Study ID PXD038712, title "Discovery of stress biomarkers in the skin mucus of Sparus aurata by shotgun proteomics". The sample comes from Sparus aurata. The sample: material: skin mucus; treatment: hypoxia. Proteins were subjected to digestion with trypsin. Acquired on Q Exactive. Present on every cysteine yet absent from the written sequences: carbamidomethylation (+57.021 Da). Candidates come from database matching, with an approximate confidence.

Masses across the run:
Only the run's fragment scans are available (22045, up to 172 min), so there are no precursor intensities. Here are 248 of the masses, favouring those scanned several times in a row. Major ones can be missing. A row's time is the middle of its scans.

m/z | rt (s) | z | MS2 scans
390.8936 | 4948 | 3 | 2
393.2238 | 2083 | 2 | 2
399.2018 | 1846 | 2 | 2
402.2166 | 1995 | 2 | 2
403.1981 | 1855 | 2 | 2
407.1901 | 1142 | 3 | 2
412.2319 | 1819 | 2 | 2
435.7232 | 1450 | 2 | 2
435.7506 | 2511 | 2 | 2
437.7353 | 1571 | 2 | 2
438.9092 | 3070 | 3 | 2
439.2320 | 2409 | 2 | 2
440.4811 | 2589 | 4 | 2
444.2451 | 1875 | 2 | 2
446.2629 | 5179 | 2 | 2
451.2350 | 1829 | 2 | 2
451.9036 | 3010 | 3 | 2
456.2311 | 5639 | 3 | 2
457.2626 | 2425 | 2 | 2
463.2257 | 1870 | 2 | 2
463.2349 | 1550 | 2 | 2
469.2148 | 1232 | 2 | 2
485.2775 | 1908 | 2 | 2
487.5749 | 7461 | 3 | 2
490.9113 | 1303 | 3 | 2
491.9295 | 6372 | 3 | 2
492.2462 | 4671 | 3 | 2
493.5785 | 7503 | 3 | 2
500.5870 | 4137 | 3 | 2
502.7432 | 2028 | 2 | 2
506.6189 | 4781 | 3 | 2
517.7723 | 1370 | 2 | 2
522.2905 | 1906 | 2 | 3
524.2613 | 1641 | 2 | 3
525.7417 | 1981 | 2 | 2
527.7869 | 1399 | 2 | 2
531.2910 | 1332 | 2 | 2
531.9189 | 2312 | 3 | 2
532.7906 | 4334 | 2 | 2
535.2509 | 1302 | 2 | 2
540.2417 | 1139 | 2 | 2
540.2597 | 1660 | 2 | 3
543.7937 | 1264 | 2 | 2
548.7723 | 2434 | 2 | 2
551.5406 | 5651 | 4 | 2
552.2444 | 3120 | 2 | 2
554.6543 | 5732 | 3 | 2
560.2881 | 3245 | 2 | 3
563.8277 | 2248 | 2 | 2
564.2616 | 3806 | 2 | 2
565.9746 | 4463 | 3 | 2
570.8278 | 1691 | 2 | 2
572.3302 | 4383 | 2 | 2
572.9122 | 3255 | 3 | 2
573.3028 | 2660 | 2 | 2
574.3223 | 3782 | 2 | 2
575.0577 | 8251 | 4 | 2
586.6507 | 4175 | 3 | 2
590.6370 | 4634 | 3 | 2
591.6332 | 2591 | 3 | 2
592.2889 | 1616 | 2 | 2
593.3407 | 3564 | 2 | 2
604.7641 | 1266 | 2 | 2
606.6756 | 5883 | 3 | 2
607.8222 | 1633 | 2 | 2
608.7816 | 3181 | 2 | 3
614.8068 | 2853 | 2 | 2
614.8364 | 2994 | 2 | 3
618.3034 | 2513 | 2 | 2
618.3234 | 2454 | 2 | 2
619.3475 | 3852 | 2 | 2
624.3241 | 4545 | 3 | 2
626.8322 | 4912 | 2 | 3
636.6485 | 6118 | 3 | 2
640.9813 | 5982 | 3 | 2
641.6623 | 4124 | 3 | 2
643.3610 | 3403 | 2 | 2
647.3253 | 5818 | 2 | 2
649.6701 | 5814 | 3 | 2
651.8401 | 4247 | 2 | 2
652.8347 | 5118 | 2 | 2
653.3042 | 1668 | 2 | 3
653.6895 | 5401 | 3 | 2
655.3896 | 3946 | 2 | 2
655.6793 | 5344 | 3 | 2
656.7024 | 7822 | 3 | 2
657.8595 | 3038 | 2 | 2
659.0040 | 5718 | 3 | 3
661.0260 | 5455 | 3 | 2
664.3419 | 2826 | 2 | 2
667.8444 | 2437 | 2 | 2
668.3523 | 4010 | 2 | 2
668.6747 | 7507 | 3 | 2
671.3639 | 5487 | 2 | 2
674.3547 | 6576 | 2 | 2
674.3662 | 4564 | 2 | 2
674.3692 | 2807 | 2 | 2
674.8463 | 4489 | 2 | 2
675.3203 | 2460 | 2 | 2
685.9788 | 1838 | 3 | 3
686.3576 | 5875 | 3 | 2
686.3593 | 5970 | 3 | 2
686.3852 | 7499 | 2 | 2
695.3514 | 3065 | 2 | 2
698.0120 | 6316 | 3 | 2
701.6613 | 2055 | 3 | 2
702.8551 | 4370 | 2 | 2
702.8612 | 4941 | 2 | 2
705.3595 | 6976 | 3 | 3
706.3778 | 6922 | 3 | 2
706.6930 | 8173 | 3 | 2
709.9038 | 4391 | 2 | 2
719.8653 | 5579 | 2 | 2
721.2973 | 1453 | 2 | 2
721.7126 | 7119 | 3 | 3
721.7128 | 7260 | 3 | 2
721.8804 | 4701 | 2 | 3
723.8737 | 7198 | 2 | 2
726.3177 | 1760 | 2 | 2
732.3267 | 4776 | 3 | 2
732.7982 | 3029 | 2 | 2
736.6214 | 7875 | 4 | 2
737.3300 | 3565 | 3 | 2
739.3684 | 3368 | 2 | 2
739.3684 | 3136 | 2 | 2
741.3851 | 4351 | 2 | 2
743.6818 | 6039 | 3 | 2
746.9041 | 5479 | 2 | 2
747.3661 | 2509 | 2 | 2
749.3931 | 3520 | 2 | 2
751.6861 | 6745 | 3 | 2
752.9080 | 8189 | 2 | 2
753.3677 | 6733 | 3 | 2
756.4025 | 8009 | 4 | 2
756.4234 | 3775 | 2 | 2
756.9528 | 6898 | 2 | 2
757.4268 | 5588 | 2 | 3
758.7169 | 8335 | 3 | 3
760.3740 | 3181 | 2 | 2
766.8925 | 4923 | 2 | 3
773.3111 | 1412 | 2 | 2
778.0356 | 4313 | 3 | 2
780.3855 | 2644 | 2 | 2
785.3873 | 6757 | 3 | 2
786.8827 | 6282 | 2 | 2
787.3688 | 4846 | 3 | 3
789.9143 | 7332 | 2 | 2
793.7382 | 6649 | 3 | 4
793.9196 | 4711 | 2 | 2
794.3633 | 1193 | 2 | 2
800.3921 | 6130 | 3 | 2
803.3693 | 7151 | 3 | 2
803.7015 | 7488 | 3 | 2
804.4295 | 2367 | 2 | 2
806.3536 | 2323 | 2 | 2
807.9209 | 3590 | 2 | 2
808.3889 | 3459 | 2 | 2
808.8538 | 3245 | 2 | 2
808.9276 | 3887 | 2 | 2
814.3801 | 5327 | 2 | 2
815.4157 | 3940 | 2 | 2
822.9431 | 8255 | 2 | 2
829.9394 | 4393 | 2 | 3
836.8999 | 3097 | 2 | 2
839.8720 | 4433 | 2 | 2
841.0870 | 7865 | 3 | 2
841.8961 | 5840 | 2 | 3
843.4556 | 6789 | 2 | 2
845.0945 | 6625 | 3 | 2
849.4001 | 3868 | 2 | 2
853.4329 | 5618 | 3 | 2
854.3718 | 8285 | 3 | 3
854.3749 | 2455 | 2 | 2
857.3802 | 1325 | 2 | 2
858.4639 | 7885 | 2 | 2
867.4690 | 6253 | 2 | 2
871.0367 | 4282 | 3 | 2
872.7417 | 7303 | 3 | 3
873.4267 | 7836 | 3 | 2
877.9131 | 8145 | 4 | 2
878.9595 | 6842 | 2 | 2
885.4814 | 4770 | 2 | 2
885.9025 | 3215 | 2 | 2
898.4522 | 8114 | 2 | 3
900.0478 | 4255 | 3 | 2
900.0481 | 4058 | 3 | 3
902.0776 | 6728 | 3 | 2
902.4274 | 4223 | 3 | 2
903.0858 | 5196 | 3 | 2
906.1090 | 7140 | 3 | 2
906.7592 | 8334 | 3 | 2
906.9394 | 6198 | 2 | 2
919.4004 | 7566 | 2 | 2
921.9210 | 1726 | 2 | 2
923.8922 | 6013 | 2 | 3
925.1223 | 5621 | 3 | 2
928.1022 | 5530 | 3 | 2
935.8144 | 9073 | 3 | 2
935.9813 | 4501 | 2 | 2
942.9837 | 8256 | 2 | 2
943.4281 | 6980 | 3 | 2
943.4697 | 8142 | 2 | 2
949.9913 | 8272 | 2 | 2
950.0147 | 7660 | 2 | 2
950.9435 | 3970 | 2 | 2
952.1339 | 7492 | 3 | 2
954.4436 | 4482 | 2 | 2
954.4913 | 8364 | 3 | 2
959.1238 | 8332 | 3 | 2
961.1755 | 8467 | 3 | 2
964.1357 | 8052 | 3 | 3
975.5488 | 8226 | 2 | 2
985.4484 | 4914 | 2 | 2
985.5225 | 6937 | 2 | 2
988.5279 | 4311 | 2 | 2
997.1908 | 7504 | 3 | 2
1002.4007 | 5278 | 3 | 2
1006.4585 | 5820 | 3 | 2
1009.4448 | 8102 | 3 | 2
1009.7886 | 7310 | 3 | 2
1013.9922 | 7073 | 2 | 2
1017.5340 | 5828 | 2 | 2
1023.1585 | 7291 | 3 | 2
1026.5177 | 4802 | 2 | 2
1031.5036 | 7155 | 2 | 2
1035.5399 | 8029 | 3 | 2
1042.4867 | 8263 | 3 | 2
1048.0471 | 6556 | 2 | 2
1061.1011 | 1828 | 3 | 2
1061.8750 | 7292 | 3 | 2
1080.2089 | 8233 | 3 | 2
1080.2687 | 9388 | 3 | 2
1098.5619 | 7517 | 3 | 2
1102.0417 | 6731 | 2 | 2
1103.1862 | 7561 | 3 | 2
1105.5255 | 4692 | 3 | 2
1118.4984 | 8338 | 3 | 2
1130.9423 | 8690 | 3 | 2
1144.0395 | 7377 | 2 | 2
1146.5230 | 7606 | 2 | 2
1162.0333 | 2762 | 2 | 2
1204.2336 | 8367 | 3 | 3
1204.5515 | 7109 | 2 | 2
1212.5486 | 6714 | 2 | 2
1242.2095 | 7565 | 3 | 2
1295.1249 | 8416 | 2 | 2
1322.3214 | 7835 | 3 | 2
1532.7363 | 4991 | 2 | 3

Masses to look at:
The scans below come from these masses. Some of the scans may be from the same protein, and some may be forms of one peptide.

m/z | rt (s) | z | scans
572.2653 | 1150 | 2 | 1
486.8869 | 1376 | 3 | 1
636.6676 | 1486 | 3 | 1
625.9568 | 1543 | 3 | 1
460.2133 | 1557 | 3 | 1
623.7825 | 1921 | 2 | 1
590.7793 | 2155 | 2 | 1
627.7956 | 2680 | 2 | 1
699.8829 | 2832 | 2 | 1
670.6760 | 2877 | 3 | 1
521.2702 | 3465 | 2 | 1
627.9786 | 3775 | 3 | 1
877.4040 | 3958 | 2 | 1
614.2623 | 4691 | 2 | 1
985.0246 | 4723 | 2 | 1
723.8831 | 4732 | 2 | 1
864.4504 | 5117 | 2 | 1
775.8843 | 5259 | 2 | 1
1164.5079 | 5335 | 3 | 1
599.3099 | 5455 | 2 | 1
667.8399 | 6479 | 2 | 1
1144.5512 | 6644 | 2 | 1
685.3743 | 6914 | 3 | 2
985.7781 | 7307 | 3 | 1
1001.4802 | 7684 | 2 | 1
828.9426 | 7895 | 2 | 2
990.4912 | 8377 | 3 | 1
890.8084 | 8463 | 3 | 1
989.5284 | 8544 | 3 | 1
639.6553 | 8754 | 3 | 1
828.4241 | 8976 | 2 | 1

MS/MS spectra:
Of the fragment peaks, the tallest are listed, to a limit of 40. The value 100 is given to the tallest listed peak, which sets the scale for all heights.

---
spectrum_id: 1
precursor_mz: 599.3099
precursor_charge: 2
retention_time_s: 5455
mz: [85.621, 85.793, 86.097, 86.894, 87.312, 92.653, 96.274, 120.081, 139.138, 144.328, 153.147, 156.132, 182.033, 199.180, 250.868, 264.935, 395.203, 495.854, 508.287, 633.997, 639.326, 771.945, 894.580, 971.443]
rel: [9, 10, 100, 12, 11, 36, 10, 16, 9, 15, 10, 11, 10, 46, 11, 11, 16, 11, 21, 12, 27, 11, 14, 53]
Best match: LLSNMMLGYR
Reliability: high, 90%
Protein: Proteasome subunit beta (PSMB8, A0A671XE65)
What each peak is: {"86.097": "immonium L/I", "199.180": "a2", "395.203": "y3", "508.287": "y4", "639.326": "y5", "971.443": "y8"}

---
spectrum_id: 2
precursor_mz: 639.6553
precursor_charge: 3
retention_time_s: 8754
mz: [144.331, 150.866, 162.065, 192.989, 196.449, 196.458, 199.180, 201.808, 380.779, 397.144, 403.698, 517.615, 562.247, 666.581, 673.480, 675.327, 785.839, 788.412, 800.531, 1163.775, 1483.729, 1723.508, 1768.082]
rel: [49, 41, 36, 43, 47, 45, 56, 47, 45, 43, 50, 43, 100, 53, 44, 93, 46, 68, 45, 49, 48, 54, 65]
Best match: LLLDDMLEDAILNDGEK
Reliability: low, 60%
Protein: Caspase-1 (casp1, A8E0J8), if the peptide is right
What each peak is: {"199.180": "a2", "562.247": "y5", "675.327": "y6", "788.412": "y7"}

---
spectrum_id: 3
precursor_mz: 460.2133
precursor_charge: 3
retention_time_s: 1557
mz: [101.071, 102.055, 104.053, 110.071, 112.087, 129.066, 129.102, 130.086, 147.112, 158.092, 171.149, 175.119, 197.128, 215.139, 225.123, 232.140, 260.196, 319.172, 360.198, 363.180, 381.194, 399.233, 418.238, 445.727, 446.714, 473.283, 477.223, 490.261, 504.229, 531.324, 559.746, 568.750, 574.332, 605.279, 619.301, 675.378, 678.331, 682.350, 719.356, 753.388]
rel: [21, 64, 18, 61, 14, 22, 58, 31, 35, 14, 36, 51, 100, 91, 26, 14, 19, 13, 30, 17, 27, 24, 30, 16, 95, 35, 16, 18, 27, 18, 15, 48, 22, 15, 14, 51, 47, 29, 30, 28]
Best match: ELEDMRQNGMR
Reliability: very high, 99%
Protein: E2 ubiquitin-conjugating enzyme (ube2l3a, A0A671TQB6)
What each peak is: {"101.071": "immonium Q", "102.055": "a1", "104.053": "immonium M", "112.087": "immonium R-NH3", "158.092": "y1-NH3", "175.119": "y1", "215.139": "a2", "225.123": "b2-H2O", "363.180": "y3", "381.194": "y6++", "446.714": "y7++", "477.223": "y4", "504.229": "y8++", "559.746": "y9-H2O++", "568.750": "y9++", "605.279": "y5"}

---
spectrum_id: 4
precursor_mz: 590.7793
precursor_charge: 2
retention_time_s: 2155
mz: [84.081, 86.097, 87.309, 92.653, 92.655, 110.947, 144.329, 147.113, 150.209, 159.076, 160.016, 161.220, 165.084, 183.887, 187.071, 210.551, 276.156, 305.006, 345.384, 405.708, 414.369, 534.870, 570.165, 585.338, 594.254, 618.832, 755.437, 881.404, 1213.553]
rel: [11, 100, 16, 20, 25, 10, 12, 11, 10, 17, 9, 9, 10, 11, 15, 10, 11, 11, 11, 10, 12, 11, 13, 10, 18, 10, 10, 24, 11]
Best match: DAISTVACSEK
Reliability: very high, 99%
Protein: peptidylprolyl isomerase (PPWD1, A0A671WNU3)
What each peak is: {"84.081": "immonium K-NH3", "86.097": "immonium L/I", "147.113": "y1", "159.076": "a2", "187.071": "b2", "276.156": "y2", "594.254": "y5", "881.404": "y8"}

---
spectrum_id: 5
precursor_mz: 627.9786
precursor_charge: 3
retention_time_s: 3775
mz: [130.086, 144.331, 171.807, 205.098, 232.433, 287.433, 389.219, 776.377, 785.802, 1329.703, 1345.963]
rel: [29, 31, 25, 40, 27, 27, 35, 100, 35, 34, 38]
Best match: FGALTSAGSAGSVGSADVEAK
Reliability: low, 60%
Protein: SAP domain containing ribonucleoprotein (sarnp, A0A671UZE3), if the peptide is right
What each peak is: {"130.086": "y1-NH3", "205.098": "b2", "389.219": "b4", "776.377": "y8"}

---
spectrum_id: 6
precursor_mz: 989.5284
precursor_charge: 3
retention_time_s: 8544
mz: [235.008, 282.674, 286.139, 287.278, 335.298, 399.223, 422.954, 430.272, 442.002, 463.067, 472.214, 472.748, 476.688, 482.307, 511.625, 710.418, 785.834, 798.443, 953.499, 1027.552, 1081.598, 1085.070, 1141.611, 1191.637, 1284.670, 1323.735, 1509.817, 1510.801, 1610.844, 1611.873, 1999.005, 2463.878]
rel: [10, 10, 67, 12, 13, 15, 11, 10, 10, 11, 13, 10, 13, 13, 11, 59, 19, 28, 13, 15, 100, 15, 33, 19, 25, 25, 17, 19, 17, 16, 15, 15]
Best match: LGDLWTLDIDTLTWNKPSVSGTAPLPR
Reliability: high, 90%
Protein: Host cell factor 1 (hcfc1a, A0A671W5X0)
What each peak is: {"286.139": "b3", "399.223": "b4", "482.307": "y4", "798.443": "y8", "1027.552": "b9", "1081.598": "y11", "1085.070": "b19++", "1191.637": "y22++", "1284.670": "y23++", "1323.735": "y13", "1509.817": "y14", "1610.844": "y15"}

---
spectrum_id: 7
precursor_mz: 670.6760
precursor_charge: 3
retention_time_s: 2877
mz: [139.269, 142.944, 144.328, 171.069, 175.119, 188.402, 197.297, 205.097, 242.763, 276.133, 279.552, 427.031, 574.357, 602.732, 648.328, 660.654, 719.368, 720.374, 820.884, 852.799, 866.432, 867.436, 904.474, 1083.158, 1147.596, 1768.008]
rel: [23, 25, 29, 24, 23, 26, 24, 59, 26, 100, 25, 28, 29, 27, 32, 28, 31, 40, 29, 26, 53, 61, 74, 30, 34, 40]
Best match: FGALTSAGSAGSVGSADVEAKK
Reliability: high, 90%
Protein: SAP domain containing ribonucleoprotein (sarnp, A0A671UZE3)
What each peak is: {"205.097": "b2", "276.133": "b3", "574.357": "y5", "648.328": "b7", "904.474": "y9", "1147.596": "y12"}

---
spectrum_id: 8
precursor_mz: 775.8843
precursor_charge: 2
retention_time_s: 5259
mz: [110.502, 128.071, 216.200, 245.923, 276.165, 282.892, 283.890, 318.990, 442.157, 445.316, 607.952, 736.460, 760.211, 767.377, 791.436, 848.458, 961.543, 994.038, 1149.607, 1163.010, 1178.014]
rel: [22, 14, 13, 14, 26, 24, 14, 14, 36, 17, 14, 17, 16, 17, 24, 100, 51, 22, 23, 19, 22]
Best match: QSADGMLGPGVYLSR
Reliability: high, 90%
Protein: PARP catalytic domain-containing protein (A0A671XHZ7)
What each peak is: {"442.157": "b5-NH3", "767.377": "parent-NH3++", "791.436": "y7", "848.458": "y8", "961.543": "y9", "1149.607": "y11"}

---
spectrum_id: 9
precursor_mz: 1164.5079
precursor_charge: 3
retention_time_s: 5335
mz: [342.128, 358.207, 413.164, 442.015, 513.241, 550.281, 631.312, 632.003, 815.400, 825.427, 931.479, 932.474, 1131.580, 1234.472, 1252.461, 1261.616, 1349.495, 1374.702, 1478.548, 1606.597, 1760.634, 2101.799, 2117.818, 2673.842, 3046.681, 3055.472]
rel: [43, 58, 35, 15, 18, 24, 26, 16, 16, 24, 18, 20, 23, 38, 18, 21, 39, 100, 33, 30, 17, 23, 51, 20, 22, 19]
Best match: MLPHAPGVQMQAIPEDAVQEDSGDEEEDDPNK
Reliability: high, 90%
Protein: Histone deacetylase 1 (HDAC1, A0A671WHX6)
What each peak is: {"342.128": "int. PED", "358.207": "y3", "413.164": "int. PEDA", "550.281": "b5", "631.312": "b12++", "931.479": "b9", "932.474": "b9 isotope", "1234.472": "y11", "1261.616": "b12", "1349.495": "y12", "1374.702": "b13", "1478.548": "y13", "1606.597": "y14", "2117.818": "y19"}

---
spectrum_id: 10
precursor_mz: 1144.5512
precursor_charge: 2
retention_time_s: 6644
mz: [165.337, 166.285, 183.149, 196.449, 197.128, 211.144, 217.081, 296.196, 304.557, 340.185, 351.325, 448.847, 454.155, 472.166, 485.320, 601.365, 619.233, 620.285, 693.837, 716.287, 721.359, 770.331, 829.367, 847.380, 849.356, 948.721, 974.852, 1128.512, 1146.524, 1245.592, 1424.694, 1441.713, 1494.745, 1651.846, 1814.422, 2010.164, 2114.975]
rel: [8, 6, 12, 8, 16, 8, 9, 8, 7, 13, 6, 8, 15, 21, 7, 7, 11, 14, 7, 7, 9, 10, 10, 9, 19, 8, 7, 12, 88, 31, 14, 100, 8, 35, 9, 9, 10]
Best match: ESGTDFPIPVVPTVNDNETEK
Reliability: high, 90%
Protein: Septin-type G domain-containing protein (septin4b, A0A671WZY4)
What each peak is: {"183.149": "int. PI-CO", "197.128": "int. PV", "211.144": "int. PI", "217.081": "b2", "296.196": "int. PVV", "472.166": "b5-H2O", "619.233": "b6-H2O", "620.285": "y5", "716.287": "b7-H2O", "721.359": "y13++", "829.367": "b8-H2O", "847.380": "b8", "849.356": "y7", "1128.512": "y10-H2O", "1146.524": "y10", "1245.592": "y11", "1424.694": "y13-NH3", "1441.713": "y13", "1651.846": "y15"}

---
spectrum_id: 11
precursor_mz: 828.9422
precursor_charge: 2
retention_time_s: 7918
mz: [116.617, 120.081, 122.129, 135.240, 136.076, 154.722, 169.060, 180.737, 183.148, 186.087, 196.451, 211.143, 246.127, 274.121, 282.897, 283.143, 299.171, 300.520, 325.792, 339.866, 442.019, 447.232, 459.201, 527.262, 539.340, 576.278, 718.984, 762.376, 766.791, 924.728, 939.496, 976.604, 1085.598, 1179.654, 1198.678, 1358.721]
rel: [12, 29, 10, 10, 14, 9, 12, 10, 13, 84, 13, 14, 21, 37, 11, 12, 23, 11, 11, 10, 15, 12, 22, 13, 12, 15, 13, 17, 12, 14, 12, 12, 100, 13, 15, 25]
Best match: GQICLPIISVENWK
Reliability: very high, 99%
Protein: E2 ubiquitin-conjugating enzyme (ube2l3a, A0A671TQB6)
What each peak is: {"169.060": "b2-NH3", "183.148": "int. LP-CO", "186.087": "b2", "211.143": "int. LP", "246.127": "int. IC-CO", "274.121": "int. IC", "299.171": "b3", "447.232": "y3", "459.201": "b4", "576.278": "y4", "762.376": "y6", "1085.598": "y9", "1198.678": "y10", "1358.721": "y11"}

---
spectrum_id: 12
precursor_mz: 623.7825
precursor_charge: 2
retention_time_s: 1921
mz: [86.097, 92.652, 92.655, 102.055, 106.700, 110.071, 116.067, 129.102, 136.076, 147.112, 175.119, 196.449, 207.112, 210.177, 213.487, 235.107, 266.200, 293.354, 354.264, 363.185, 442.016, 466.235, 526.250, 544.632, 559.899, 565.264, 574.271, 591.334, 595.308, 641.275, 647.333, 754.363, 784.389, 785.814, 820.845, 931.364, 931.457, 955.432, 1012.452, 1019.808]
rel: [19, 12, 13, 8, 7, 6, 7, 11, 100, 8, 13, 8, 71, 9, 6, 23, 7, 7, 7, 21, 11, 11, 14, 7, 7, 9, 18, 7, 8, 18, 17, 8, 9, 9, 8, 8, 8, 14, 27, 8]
Best match: AYGSNIDYSEK
Reliability: very high, 99%
Protein: Sodium/potassium-transporting ATPase subunit beta (ATP1B1, A0A671UZW6)
What each peak is: {"86.097": "immonium L/I", "102.055": "immonium E", "129.102": "y1-H2O", "136.076": "immonium Y", "147.112": "y1", "207.112": "a2", "235.107": "b2", "363.185": "y3", "526.250": "y4", "641.275": "y5", "754.363": "y6", "955.432": "y8", "1012.452": "y9"}

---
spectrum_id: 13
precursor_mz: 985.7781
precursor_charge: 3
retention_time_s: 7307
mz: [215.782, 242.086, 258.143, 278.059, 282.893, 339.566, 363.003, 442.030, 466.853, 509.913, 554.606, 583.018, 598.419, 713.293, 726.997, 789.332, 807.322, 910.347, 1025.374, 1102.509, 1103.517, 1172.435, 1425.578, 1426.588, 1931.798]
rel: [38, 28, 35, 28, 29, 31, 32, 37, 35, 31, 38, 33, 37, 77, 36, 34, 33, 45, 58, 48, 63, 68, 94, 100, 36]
Best match: AFGEVDGQQVAVIDTPGVFDTCEDEEK
Reliability: low, 60%
Protein: a variant or close relative of GTPase IMAP family member 9-like (LOC115573202, A0A671X384), if the peptide is right
What each peak is: {"258.143": "y2-H2O", "713.293": "y12++", "910.347": "y7", "1025.374": "y8", "1102.509": "b11", "1103.517": "b11 isotope", "1172.435": "y9", "1425.578": "y12", "1426.588": "y12 isotope"}

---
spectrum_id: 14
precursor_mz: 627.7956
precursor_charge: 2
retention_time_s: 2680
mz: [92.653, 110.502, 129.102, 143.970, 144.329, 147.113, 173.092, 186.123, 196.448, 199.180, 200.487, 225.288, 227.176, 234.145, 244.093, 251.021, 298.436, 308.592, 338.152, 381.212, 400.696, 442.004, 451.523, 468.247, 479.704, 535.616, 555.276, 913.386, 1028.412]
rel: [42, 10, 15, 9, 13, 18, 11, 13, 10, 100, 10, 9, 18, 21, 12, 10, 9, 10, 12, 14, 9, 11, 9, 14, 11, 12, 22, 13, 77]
Best match: LLDDDQSSFSK
Reliability: very high, 99%
Protein: Septin (SEPTIN10, A0A671WK05)
What each peak is: {"129.102": "y1-H2O", "147.113": "y1", "199.180": "a2", "227.176": "b2", "234.145": "y2", "244.093": "int. DQ", "381.212": "y3", "468.247": "y4", "555.276": "y5", "913.386": "y8", "1028.412": "y9"}

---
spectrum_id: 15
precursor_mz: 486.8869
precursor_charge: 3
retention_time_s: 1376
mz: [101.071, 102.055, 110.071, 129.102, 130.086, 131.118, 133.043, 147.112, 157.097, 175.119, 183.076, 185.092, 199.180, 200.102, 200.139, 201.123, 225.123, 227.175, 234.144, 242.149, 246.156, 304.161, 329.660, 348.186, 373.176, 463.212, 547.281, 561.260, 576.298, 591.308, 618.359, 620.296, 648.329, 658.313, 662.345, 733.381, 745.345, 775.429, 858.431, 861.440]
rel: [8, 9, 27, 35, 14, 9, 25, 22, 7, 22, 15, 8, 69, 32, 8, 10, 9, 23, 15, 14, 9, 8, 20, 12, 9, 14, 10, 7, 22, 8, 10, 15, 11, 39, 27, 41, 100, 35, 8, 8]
Best match: CPTCHNILDNSK
Reliability: high, 90%
Protein: 5'-nucleotidase (NT5C3B, A0A671XPD1)
What each peak is: {"110.071": "immonium H", "129.102": "y1-H2O", "130.086": "y1-NH3", "133.043": "a1", "147.112": "y1", "234.144": "y2", "348.186": "y3", "463.212": "y4", "576.298": "y5"}

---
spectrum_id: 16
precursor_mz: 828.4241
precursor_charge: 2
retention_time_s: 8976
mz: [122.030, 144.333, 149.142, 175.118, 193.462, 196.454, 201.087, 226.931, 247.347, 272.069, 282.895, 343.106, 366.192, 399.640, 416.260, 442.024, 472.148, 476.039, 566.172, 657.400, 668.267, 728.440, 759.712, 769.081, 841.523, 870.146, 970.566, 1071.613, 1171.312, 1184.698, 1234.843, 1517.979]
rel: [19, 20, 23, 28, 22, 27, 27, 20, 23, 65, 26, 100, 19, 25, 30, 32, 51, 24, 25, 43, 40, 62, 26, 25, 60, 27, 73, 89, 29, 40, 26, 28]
Best match: CQ(-nh3)AELTELAQLIQR
Reliability: moderate, 75%
Protein: Oxysterol-binding protein (LOC115575913, A0A671TYZ2), if the peptide is right
What each peak is: {"175.118": "y1", "201.087": "int. AE", "272.069": "b2", "343.106": "b3", "416.260": "y3", "472.148": "b4", "657.400": "y5", "668.267": "b6-H2O", "728.440": "y6", "841.523": "y7", "970.566": "y8", "1071.613": "y9", "1184.698": "y10"}

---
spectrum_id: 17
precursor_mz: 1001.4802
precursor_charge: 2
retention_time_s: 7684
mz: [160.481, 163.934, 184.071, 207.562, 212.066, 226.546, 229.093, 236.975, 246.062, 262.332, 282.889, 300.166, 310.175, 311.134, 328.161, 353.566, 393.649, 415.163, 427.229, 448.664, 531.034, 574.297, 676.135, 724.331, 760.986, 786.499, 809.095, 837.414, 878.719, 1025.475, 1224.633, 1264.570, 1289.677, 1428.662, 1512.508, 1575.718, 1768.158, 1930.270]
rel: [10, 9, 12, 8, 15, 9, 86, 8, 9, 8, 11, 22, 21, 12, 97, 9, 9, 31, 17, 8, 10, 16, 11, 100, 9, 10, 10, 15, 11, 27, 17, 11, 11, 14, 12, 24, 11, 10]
Best match: NNVVFFQQGMLPAMDYK
Reliability: very high, 99%
Protein: UDP-N-acetylhexosamine pyrophosphorylase (UAP1, A0A671W0J6)
What each peak is: {"212.066": "b2-NH3", "229.093": "b2", "300.166": "a3", "310.175": "y2", "311.134": "b3-NH3", "328.161": "b3", "415.163": "int. PAMD", "427.229": "b4", "574.297": "b5", "724.331": "y6", "837.414": "y7", "1025.475": "y9", "1264.570": "y11-NH3", "1428.662": "y12", "1575.718": "y13"}

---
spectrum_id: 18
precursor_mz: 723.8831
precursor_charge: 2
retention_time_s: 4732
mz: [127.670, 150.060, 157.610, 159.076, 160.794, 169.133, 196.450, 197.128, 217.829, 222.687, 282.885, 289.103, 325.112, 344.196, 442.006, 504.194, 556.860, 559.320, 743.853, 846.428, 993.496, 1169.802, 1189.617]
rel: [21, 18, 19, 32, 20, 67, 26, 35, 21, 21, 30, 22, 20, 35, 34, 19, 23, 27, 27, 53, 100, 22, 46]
Best match: SAVPVFASESLPSR
Reliability: high, 90%
Protein: La ribonucleoprotein 6, translational regulator a (LARP6, A0A671XEV5)
What each peak is: {"159.076": "b2", "344.196": "int. PVF", "559.320": "y5", "846.428": "y8", "993.496": "y9", "1189.617": "y11"}

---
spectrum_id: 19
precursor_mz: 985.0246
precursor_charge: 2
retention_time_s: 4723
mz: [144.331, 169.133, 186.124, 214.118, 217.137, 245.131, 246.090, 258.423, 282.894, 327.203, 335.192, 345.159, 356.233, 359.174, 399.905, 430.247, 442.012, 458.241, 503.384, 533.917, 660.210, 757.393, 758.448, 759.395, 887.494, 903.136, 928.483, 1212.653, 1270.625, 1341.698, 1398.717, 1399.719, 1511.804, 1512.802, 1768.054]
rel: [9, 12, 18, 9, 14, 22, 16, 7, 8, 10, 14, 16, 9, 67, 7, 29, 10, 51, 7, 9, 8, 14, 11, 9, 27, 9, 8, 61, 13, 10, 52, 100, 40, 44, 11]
Best match: IMNVIGEPIDERGPISTK
Reliability: very high, 99%
Protein: ATP synthase subunit beta (ATP5F1B, A0A671YXY2)
What each peak is: {"186.124": "int. NV-CO", "214.118": "int. NV", "217.137": "a2", "245.131": "b2", "246.090": "int. MN", "327.203": "int. NVI", "335.192": "y3", "345.159": "int. MNV", "359.174": "b3", "430.247": "a4", "458.241": "b4", "757.393": "b7", "758.448": "y7", "887.494": "y8", "928.483": "y17++", "1212.653": "y11", "1341.698": "y12", "1398.717": "y13", "1511.804": "y14", "1512.802": "y14 isotope"}

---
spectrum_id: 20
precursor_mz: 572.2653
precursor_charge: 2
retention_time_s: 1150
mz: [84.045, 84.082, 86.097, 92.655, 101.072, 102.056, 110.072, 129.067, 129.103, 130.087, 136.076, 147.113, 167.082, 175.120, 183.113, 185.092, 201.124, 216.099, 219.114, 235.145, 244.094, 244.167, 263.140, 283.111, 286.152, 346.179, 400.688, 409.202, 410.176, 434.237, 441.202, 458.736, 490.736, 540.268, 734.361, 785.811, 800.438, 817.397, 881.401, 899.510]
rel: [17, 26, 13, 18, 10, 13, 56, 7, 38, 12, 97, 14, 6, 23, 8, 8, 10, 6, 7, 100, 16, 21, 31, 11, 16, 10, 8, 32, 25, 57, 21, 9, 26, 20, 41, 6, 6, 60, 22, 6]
Best match: YVM(ox)YHGTTR
Reliability: very high, 99%
Protein: PARP catalytic domain-containing protein (A0A671XHZ7)
What each peak is: {"110.072": "immonium H", "136.076": "immonium Y", "175.120": "y1", "235.145": "a2", "263.140": "b2", "286.152": "y5++", "346.179": "b3-CH4SO", "409.202": "y7-CH4SO++", "410.176": "b3", "434.237": "y4", "441.202": "y7++", "458.736": "y8-CH4SO++", "490.736": "y8++", "540.268": "parent-CH4SO++", "734.361": "y6", "817.397": "y7-CH4SO", "881.401": "y7"}

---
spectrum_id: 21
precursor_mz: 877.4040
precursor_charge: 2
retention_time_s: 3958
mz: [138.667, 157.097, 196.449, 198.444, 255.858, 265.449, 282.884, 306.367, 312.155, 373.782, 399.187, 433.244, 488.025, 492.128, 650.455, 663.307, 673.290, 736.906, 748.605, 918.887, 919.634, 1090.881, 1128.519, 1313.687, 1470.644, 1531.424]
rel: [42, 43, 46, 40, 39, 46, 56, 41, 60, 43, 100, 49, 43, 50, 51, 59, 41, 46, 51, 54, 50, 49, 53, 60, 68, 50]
Best match: SPVDYNTSAGVWSQDK
Reliability: low, 60%
Protein: YTH domain-containing family protein (YTHDF2, A0A671V9X3), if the peptide is right
What each peak is: {"157.097": "a2", "312.155": "int. PVD", "399.187": "b4", "663.307": "y5", "1470.644": "y13"}

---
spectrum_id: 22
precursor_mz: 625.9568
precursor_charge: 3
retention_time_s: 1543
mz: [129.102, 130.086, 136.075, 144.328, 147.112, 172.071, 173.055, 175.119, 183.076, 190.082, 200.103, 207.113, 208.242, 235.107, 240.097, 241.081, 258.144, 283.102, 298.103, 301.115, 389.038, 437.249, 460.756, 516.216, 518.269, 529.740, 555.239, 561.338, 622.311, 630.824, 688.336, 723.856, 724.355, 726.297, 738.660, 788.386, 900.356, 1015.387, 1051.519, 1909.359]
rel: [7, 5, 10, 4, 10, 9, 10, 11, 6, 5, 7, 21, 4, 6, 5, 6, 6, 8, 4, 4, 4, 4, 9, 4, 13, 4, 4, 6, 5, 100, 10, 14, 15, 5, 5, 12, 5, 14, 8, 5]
Best match: DGQEADPQDNNRVVYR
Reliability: very high, 99%
Protein: Leukotriene A(4) hydrolase (LTA4H, A0A671UFN3)
What each peak is: {"136.075": "immonium Y", "173.055": "b2", "175.119": "y1", "283.102": "b3-H2O", "301.115": "b3", "437.249": "y3", "460.756": "y7++", "518.269": "y8++", "622.311": "y10-NH3++", "630.824": "y10++", "688.336": "y11++", "723.856": "y12++", "724.355": "y12++ isotope"}

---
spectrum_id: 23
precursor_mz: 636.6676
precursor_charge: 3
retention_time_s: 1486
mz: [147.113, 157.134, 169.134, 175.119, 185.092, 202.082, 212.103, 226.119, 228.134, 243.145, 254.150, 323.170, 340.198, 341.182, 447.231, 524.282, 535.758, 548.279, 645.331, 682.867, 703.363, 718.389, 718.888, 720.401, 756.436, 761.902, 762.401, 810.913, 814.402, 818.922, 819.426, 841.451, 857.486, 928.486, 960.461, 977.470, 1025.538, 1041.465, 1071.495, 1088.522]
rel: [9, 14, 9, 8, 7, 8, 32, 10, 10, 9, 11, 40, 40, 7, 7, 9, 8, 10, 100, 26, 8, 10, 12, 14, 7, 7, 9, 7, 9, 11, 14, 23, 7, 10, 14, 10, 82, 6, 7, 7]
Best match: ASLNSAPNKPSPVPTNTGR
Reliability: very high, 99%
Protein: Oxysterol-binding protein (LOC115575913, A0A671TYZ2)
What each peak is: {"175.119": "y1", "185.092": "int. PS", "202.082": "int. NS", "212.103": "int. PN", "228.134": "int. LN", "243.145": "int. NK", "254.150": "b3-H2O", "323.170": "y6++", "340.198": "int. PNK", "447.231": "y4", "524.282": "int. PNKPS", "548.279": "y5", "645.331": "y6", "682.867": "y13++", "718.389": "y14++", "718.888": "y14++ isotope", "761.902": "y15++", "762.401": "y15++ isotope", "818.922": "y16++", "819.426": "y16++ isotope", "841.451": "y8", "928.486": "y9", "1025.538": "y10"}

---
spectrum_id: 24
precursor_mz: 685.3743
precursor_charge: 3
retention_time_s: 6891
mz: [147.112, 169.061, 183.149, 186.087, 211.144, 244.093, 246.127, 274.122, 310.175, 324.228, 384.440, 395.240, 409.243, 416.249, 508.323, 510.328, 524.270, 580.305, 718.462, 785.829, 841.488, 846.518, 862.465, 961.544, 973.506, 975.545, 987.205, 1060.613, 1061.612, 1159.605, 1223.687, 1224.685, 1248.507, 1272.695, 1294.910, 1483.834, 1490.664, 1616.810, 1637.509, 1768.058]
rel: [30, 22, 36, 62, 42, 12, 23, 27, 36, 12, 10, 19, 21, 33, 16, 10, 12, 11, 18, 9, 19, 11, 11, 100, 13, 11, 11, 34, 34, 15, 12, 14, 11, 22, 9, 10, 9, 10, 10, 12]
Compared with scan 11, the neutral mass is about 397.23 Da heavier. Shared peaks include scan 11's b2. Shifted by that mass: scan 11's y4 to 973.506 (y8 here), y6 to 1159.605 (y10 here).
Best match: GQICLPIISVENWKPATK
Reliability: high, 90%
Protein: E2 ubiquitin-conjugating enzyme (ube2l3a, A0A671TQB6)
What each peak is: {"147.112": "y1", "169.061": "b2-NH3", "186.087": "b2", "324.228": "int. LPI", "416.249": "y4", "510.328": "int. PIISV", "580.305": "y10++", "973.506": "y8", "1159.605": "y10", "1272.695": "y11"}

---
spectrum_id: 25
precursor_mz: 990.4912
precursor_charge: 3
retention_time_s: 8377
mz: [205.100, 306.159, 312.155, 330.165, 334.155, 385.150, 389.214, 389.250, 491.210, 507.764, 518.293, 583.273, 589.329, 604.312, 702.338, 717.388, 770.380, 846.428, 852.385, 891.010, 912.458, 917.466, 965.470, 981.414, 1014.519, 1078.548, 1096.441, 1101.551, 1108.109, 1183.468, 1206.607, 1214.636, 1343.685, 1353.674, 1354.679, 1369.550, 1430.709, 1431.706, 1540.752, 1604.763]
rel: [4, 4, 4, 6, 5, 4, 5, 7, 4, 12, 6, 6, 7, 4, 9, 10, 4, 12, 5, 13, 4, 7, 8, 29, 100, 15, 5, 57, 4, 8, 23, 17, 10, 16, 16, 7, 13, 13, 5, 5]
Best match: LAEADQSHLLQFWSELSPAEQAELTR
Reliability: very high, 99%
Protein: UDP-N-acetylhexosamine pyrophosphorylase (UAP1, A0A671W0J6)
What each peak is: {"306.159": "int. FW-CO", "312.155": "int. SEL-H2O", "330.165": "int. SEL", "334.155": "int. FW", "389.214": "int. LQF", "389.250": "y3", "507.764": "y9++", "518.293": "y4", "589.329": "y5", "717.388": "y6", "770.380": "b13++", "846.428": "y7", "852.385": "b8", "917.466": "y8", "965.470": "b9", "1014.519": "y9", "1078.548": "b10", "1101.551": "y10", "1206.607": "b11", "1214.636": "y11", "1343.685": "y12", "1353.674": "b12", "1354.679": "b12 isotope", "1430.709": "y13", "1431.706": "y13 isotope"}
Probably mixed in: FKEPPAFGPMCDLLWSDPGEDYGSEK/3 at m/z 991.44, with y5 583.273, y9 981.414, y10 1096.441, y11 1183.468, y12 1369.550

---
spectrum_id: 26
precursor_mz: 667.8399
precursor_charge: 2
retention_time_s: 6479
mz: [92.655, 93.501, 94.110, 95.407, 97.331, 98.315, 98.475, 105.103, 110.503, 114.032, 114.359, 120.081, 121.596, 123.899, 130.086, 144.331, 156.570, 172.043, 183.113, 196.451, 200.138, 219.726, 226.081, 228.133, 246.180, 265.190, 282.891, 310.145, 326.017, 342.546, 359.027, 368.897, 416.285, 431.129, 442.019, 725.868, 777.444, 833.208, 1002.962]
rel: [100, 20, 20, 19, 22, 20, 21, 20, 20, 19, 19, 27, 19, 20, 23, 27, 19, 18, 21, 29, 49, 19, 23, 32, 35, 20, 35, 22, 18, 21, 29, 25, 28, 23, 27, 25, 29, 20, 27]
Best match: ENQWFDVGIVK
Reliability: high, 90%
Protein: Host cell factor 1 (hcfc1a, A0A671W5X0)
What each peak is: {"120.081": "immonium F", "130.086": "y1-NH3", "226.081": "b2-H2O", "246.180": "y2", "416.285": "y4", "777.444": "y7"}

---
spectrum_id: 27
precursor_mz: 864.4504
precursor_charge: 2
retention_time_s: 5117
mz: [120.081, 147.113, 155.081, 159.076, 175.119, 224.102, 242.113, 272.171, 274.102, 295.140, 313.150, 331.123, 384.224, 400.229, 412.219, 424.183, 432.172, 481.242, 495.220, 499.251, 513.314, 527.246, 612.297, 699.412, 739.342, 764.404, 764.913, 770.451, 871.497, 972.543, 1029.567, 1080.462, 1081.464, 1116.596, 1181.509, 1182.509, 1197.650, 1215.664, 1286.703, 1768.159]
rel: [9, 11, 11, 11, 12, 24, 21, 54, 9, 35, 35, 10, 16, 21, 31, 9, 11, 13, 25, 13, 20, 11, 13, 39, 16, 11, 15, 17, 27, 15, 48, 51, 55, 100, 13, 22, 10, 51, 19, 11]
Best match: (ac)-SAPGSAVSGTTASVLQPR
Reliability: very high, 99%
Protein: Host cell factor 1 (hcfc1a, A0A671W5X0)
What each peak is: {"155.081": "int. PG", "159.076": "int. SA", "175.119": "y1", "224.102": "int. PGS-H2O", "242.113": "int. PGS", "272.171": "y2", "313.150": "int. APGS", "400.229": "y3", "412.219": "int. PGSAV", "424.183": "b5-H2O", "495.220": "b6-H2O", "499.251": "int. PGSAVS", "513.314": "y4", "612.297": "b7", "699.412": "y6", "764.404": "y16++", "764.913": "y16++ isotope", "770.451": "y7", "871.497": "y8", "972.543": "y9", "1029.567": "y10", "1116.596": "y11", "1197.650": "y12-H2O", "1215.664": "y12", "1286.703": "y13"}

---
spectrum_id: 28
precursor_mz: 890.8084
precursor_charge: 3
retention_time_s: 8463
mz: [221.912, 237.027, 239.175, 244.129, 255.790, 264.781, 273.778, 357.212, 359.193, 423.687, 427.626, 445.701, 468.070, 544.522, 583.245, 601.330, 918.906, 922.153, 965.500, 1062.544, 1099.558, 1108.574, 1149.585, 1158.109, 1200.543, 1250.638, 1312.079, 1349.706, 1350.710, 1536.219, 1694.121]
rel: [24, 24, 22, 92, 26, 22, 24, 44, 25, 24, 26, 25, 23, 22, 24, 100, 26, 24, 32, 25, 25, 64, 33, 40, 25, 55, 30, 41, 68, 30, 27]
Best match: TAALVGISTAADHIVTSFNSLPIESR
Reliability: high, 90%
Protein: Palmitoyl-protein thioesterase ABHD10, mitochondrial (ABHD10, A0A671TV69)
What each peak is: {"244.129": "b3", "357.212": "b4", "359.193": "int. GIST", "601.330": "y5", "1062.544": "y9", "1099.558": "y21-NH3++", "1149.585": "y10", "1250.638": "y11", "1349.706": "y12"}

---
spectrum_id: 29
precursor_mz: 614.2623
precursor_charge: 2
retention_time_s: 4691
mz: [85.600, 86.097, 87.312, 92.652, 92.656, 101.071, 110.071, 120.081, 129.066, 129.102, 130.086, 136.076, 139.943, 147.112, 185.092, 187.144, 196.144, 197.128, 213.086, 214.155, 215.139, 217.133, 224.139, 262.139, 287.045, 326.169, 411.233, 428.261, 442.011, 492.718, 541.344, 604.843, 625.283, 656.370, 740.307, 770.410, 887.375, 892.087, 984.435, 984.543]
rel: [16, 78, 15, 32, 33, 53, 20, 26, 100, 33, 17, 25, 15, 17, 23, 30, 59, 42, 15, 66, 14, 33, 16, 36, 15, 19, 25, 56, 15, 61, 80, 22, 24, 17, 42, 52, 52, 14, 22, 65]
Best match: GADPFDSFEDK
Reliability: very high, 99%
Protein: trypsin (LOC115596837, A0A671WY39)
What each peak is: {"101.071": "a2", "120.081": "immonium F", "129.066": "b2", "129.102": "y1-H2O", "130.086": "y1-NH3", "147.112": "y1", "262.139": "y2", "492.718": "y8++", "625.283": "y5", "740.307": "y6", "887.375": "y7", "984.435": "y8"}

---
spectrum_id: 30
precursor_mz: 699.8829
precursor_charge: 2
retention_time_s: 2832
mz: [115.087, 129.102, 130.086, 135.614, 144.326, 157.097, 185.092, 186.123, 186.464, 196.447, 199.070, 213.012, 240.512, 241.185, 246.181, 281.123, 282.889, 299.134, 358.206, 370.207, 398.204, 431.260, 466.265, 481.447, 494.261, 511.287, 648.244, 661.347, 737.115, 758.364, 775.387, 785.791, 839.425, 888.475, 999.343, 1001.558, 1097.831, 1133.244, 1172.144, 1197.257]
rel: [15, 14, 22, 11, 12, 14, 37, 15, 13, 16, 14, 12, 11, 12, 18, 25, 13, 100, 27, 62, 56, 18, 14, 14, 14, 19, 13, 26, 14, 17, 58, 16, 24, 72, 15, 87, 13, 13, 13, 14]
Best match: PSNVLINTEGQVK
Reliability: very high, 99%
Protein: mitogen-activated protein kinase kinase (MAP2K6, A0A671YP87)
What each peak is: {"129.102": "y1-H2O", "130.086": "y1-NH3", "157.097": "a2", "185.092": "b2", "246.181": "y2", "281.123": "b3-H2O", "299.134": "b3", "370.207": "a4", "398.204": "b4", "431.260": "y4", "494.261": "b5-NH3", "511.287": "b5", "661.347": "y6", "758.364": "y7-NH3", "775.387": "y7", "888.475": "y8", "1001.558": "y9"}

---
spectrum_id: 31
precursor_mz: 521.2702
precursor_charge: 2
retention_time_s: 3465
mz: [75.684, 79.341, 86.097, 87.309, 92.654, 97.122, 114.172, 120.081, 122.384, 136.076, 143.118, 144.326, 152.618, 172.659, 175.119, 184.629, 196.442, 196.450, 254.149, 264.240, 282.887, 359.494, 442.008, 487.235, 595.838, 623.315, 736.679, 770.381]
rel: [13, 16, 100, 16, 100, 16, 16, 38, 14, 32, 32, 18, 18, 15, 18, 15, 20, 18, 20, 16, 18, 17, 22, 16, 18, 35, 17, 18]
Best match: none found

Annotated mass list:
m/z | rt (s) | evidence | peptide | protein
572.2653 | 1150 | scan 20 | YVM(ox)YHGTTR | PARP catalytic domain-containing protein (A0A671XHZ7)
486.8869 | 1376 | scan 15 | CPTCHNILDNSK | NT5C3B
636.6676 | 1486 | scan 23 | ASLNSAPNKPSPVPTNTGR | Oxysterol-binding protein (A0A671TYZ2)
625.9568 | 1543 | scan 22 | DGQEADPQDNNRVVYR | LTA4H
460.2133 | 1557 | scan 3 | ELEDMRQNGMR | ube2l3a
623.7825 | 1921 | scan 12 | AYGSNIDYSEK | ATP1B1
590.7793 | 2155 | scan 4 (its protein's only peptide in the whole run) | DAISTVACSEK | PPWD1 (rests on one peptide)
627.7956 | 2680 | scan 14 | LLDDDQSSFSK | SEPTIN10
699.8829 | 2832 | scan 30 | PSNVLINTEGQVK | MAP2K6
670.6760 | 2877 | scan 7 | FGALTSAGSAGSVGSADVEAKK | sarnp
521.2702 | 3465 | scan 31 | unassigned | -
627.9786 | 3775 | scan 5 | FGALTSAGSAGSVGSADVEAK (uncertain) | sarnp, if the peptide is right
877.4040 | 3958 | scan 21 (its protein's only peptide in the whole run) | SPVDYNTSAGVWSQDK (uncertain) | YTHDF2, if the peptide is right (rests on one peptide)
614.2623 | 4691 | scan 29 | GADPFDSFEDK | trypsin (A0A671WY39)
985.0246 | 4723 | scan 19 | IMNVIGEPIDERGPISTK | ATP5F1B
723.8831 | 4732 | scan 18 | SAVPVFASESLPSR | LARP6
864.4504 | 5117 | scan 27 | (ac)-SAPGSAVSGTTASVLQPR | hcfc1a
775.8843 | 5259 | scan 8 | QSADGMLGPGVYLSR | PARP catalytic domain-containing protein (A0A671XHZ7)
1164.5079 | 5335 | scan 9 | MLPHAPGVQMQAIPEDAVQEDSGDEEEDDPNK | HDAC1
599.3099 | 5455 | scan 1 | LLSNMMLGYR | PSMB8
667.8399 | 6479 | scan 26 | ENQWFDVGIVK | hcfc1a
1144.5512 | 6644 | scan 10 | ESGTDFPIPVVPTVNDNETEK | septin4b
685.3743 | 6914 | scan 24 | GQICLPIISVENWKPATK | ube2l3a
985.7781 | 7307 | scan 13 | AFGEVDGQQVAVIDTPGVFDTCEDEEK (uncertain) | a variant or close relative of GTPase IMAP family member 9-like (A0A671X384), if the peptide is right
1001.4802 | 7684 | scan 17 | NNVVFFQQGMLPAMDYK | UAP1
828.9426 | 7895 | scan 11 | GQICLPIISVENWK | ube2l3a
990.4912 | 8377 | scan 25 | LAEADQSHLLQFWSELSPAEQAELTR | UAP1
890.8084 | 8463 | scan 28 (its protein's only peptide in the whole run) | TAALVGISTAADHIVTSFNSLPIESR | ABHD10 (rests on one peptide)
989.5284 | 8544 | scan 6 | LGDLWTLDIDTLTWNKPSVSGTAPLPR | hcfc1a
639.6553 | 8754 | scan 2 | LLLDDMLEDAILNDGEK (uncertain) | casp1, if the peptide is right
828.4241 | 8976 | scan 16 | CQ(-nh3)AELTELAQLIQR (uncertain) | Oxysterol-binding protein (A0A671TYZ2), if the peptide is right

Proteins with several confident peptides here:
- Scans 3, 11 and 24: 3 peptides of E2 ubiquitin-conjugating enzyme (ube2l3a, A0A671TQB6). These scans cover residues 10-20 and 83-100 of its 154 residues.
- Scans 6, 26 and 27: 3 peptides of Host cell factor 1 (hcfc1a, A0A671W5X0). These scans cover residues 2-19, 230-256 and 1487-1497 of its 1711 residues.
- Scans 8 and 20: 2 peptides of PARP catalytic domain-containing protein (A0A671XHZ7). These scans cover residues 30-38 and 51-65 of its 168 residues.
- Scans 17 and 25: 2 peptides of UDP-N-acetylhexosamine pyrophosphorylase (UAP1, A0A671W0J6). These scans cover residues 12-37 and 190-206 of its 524 residues.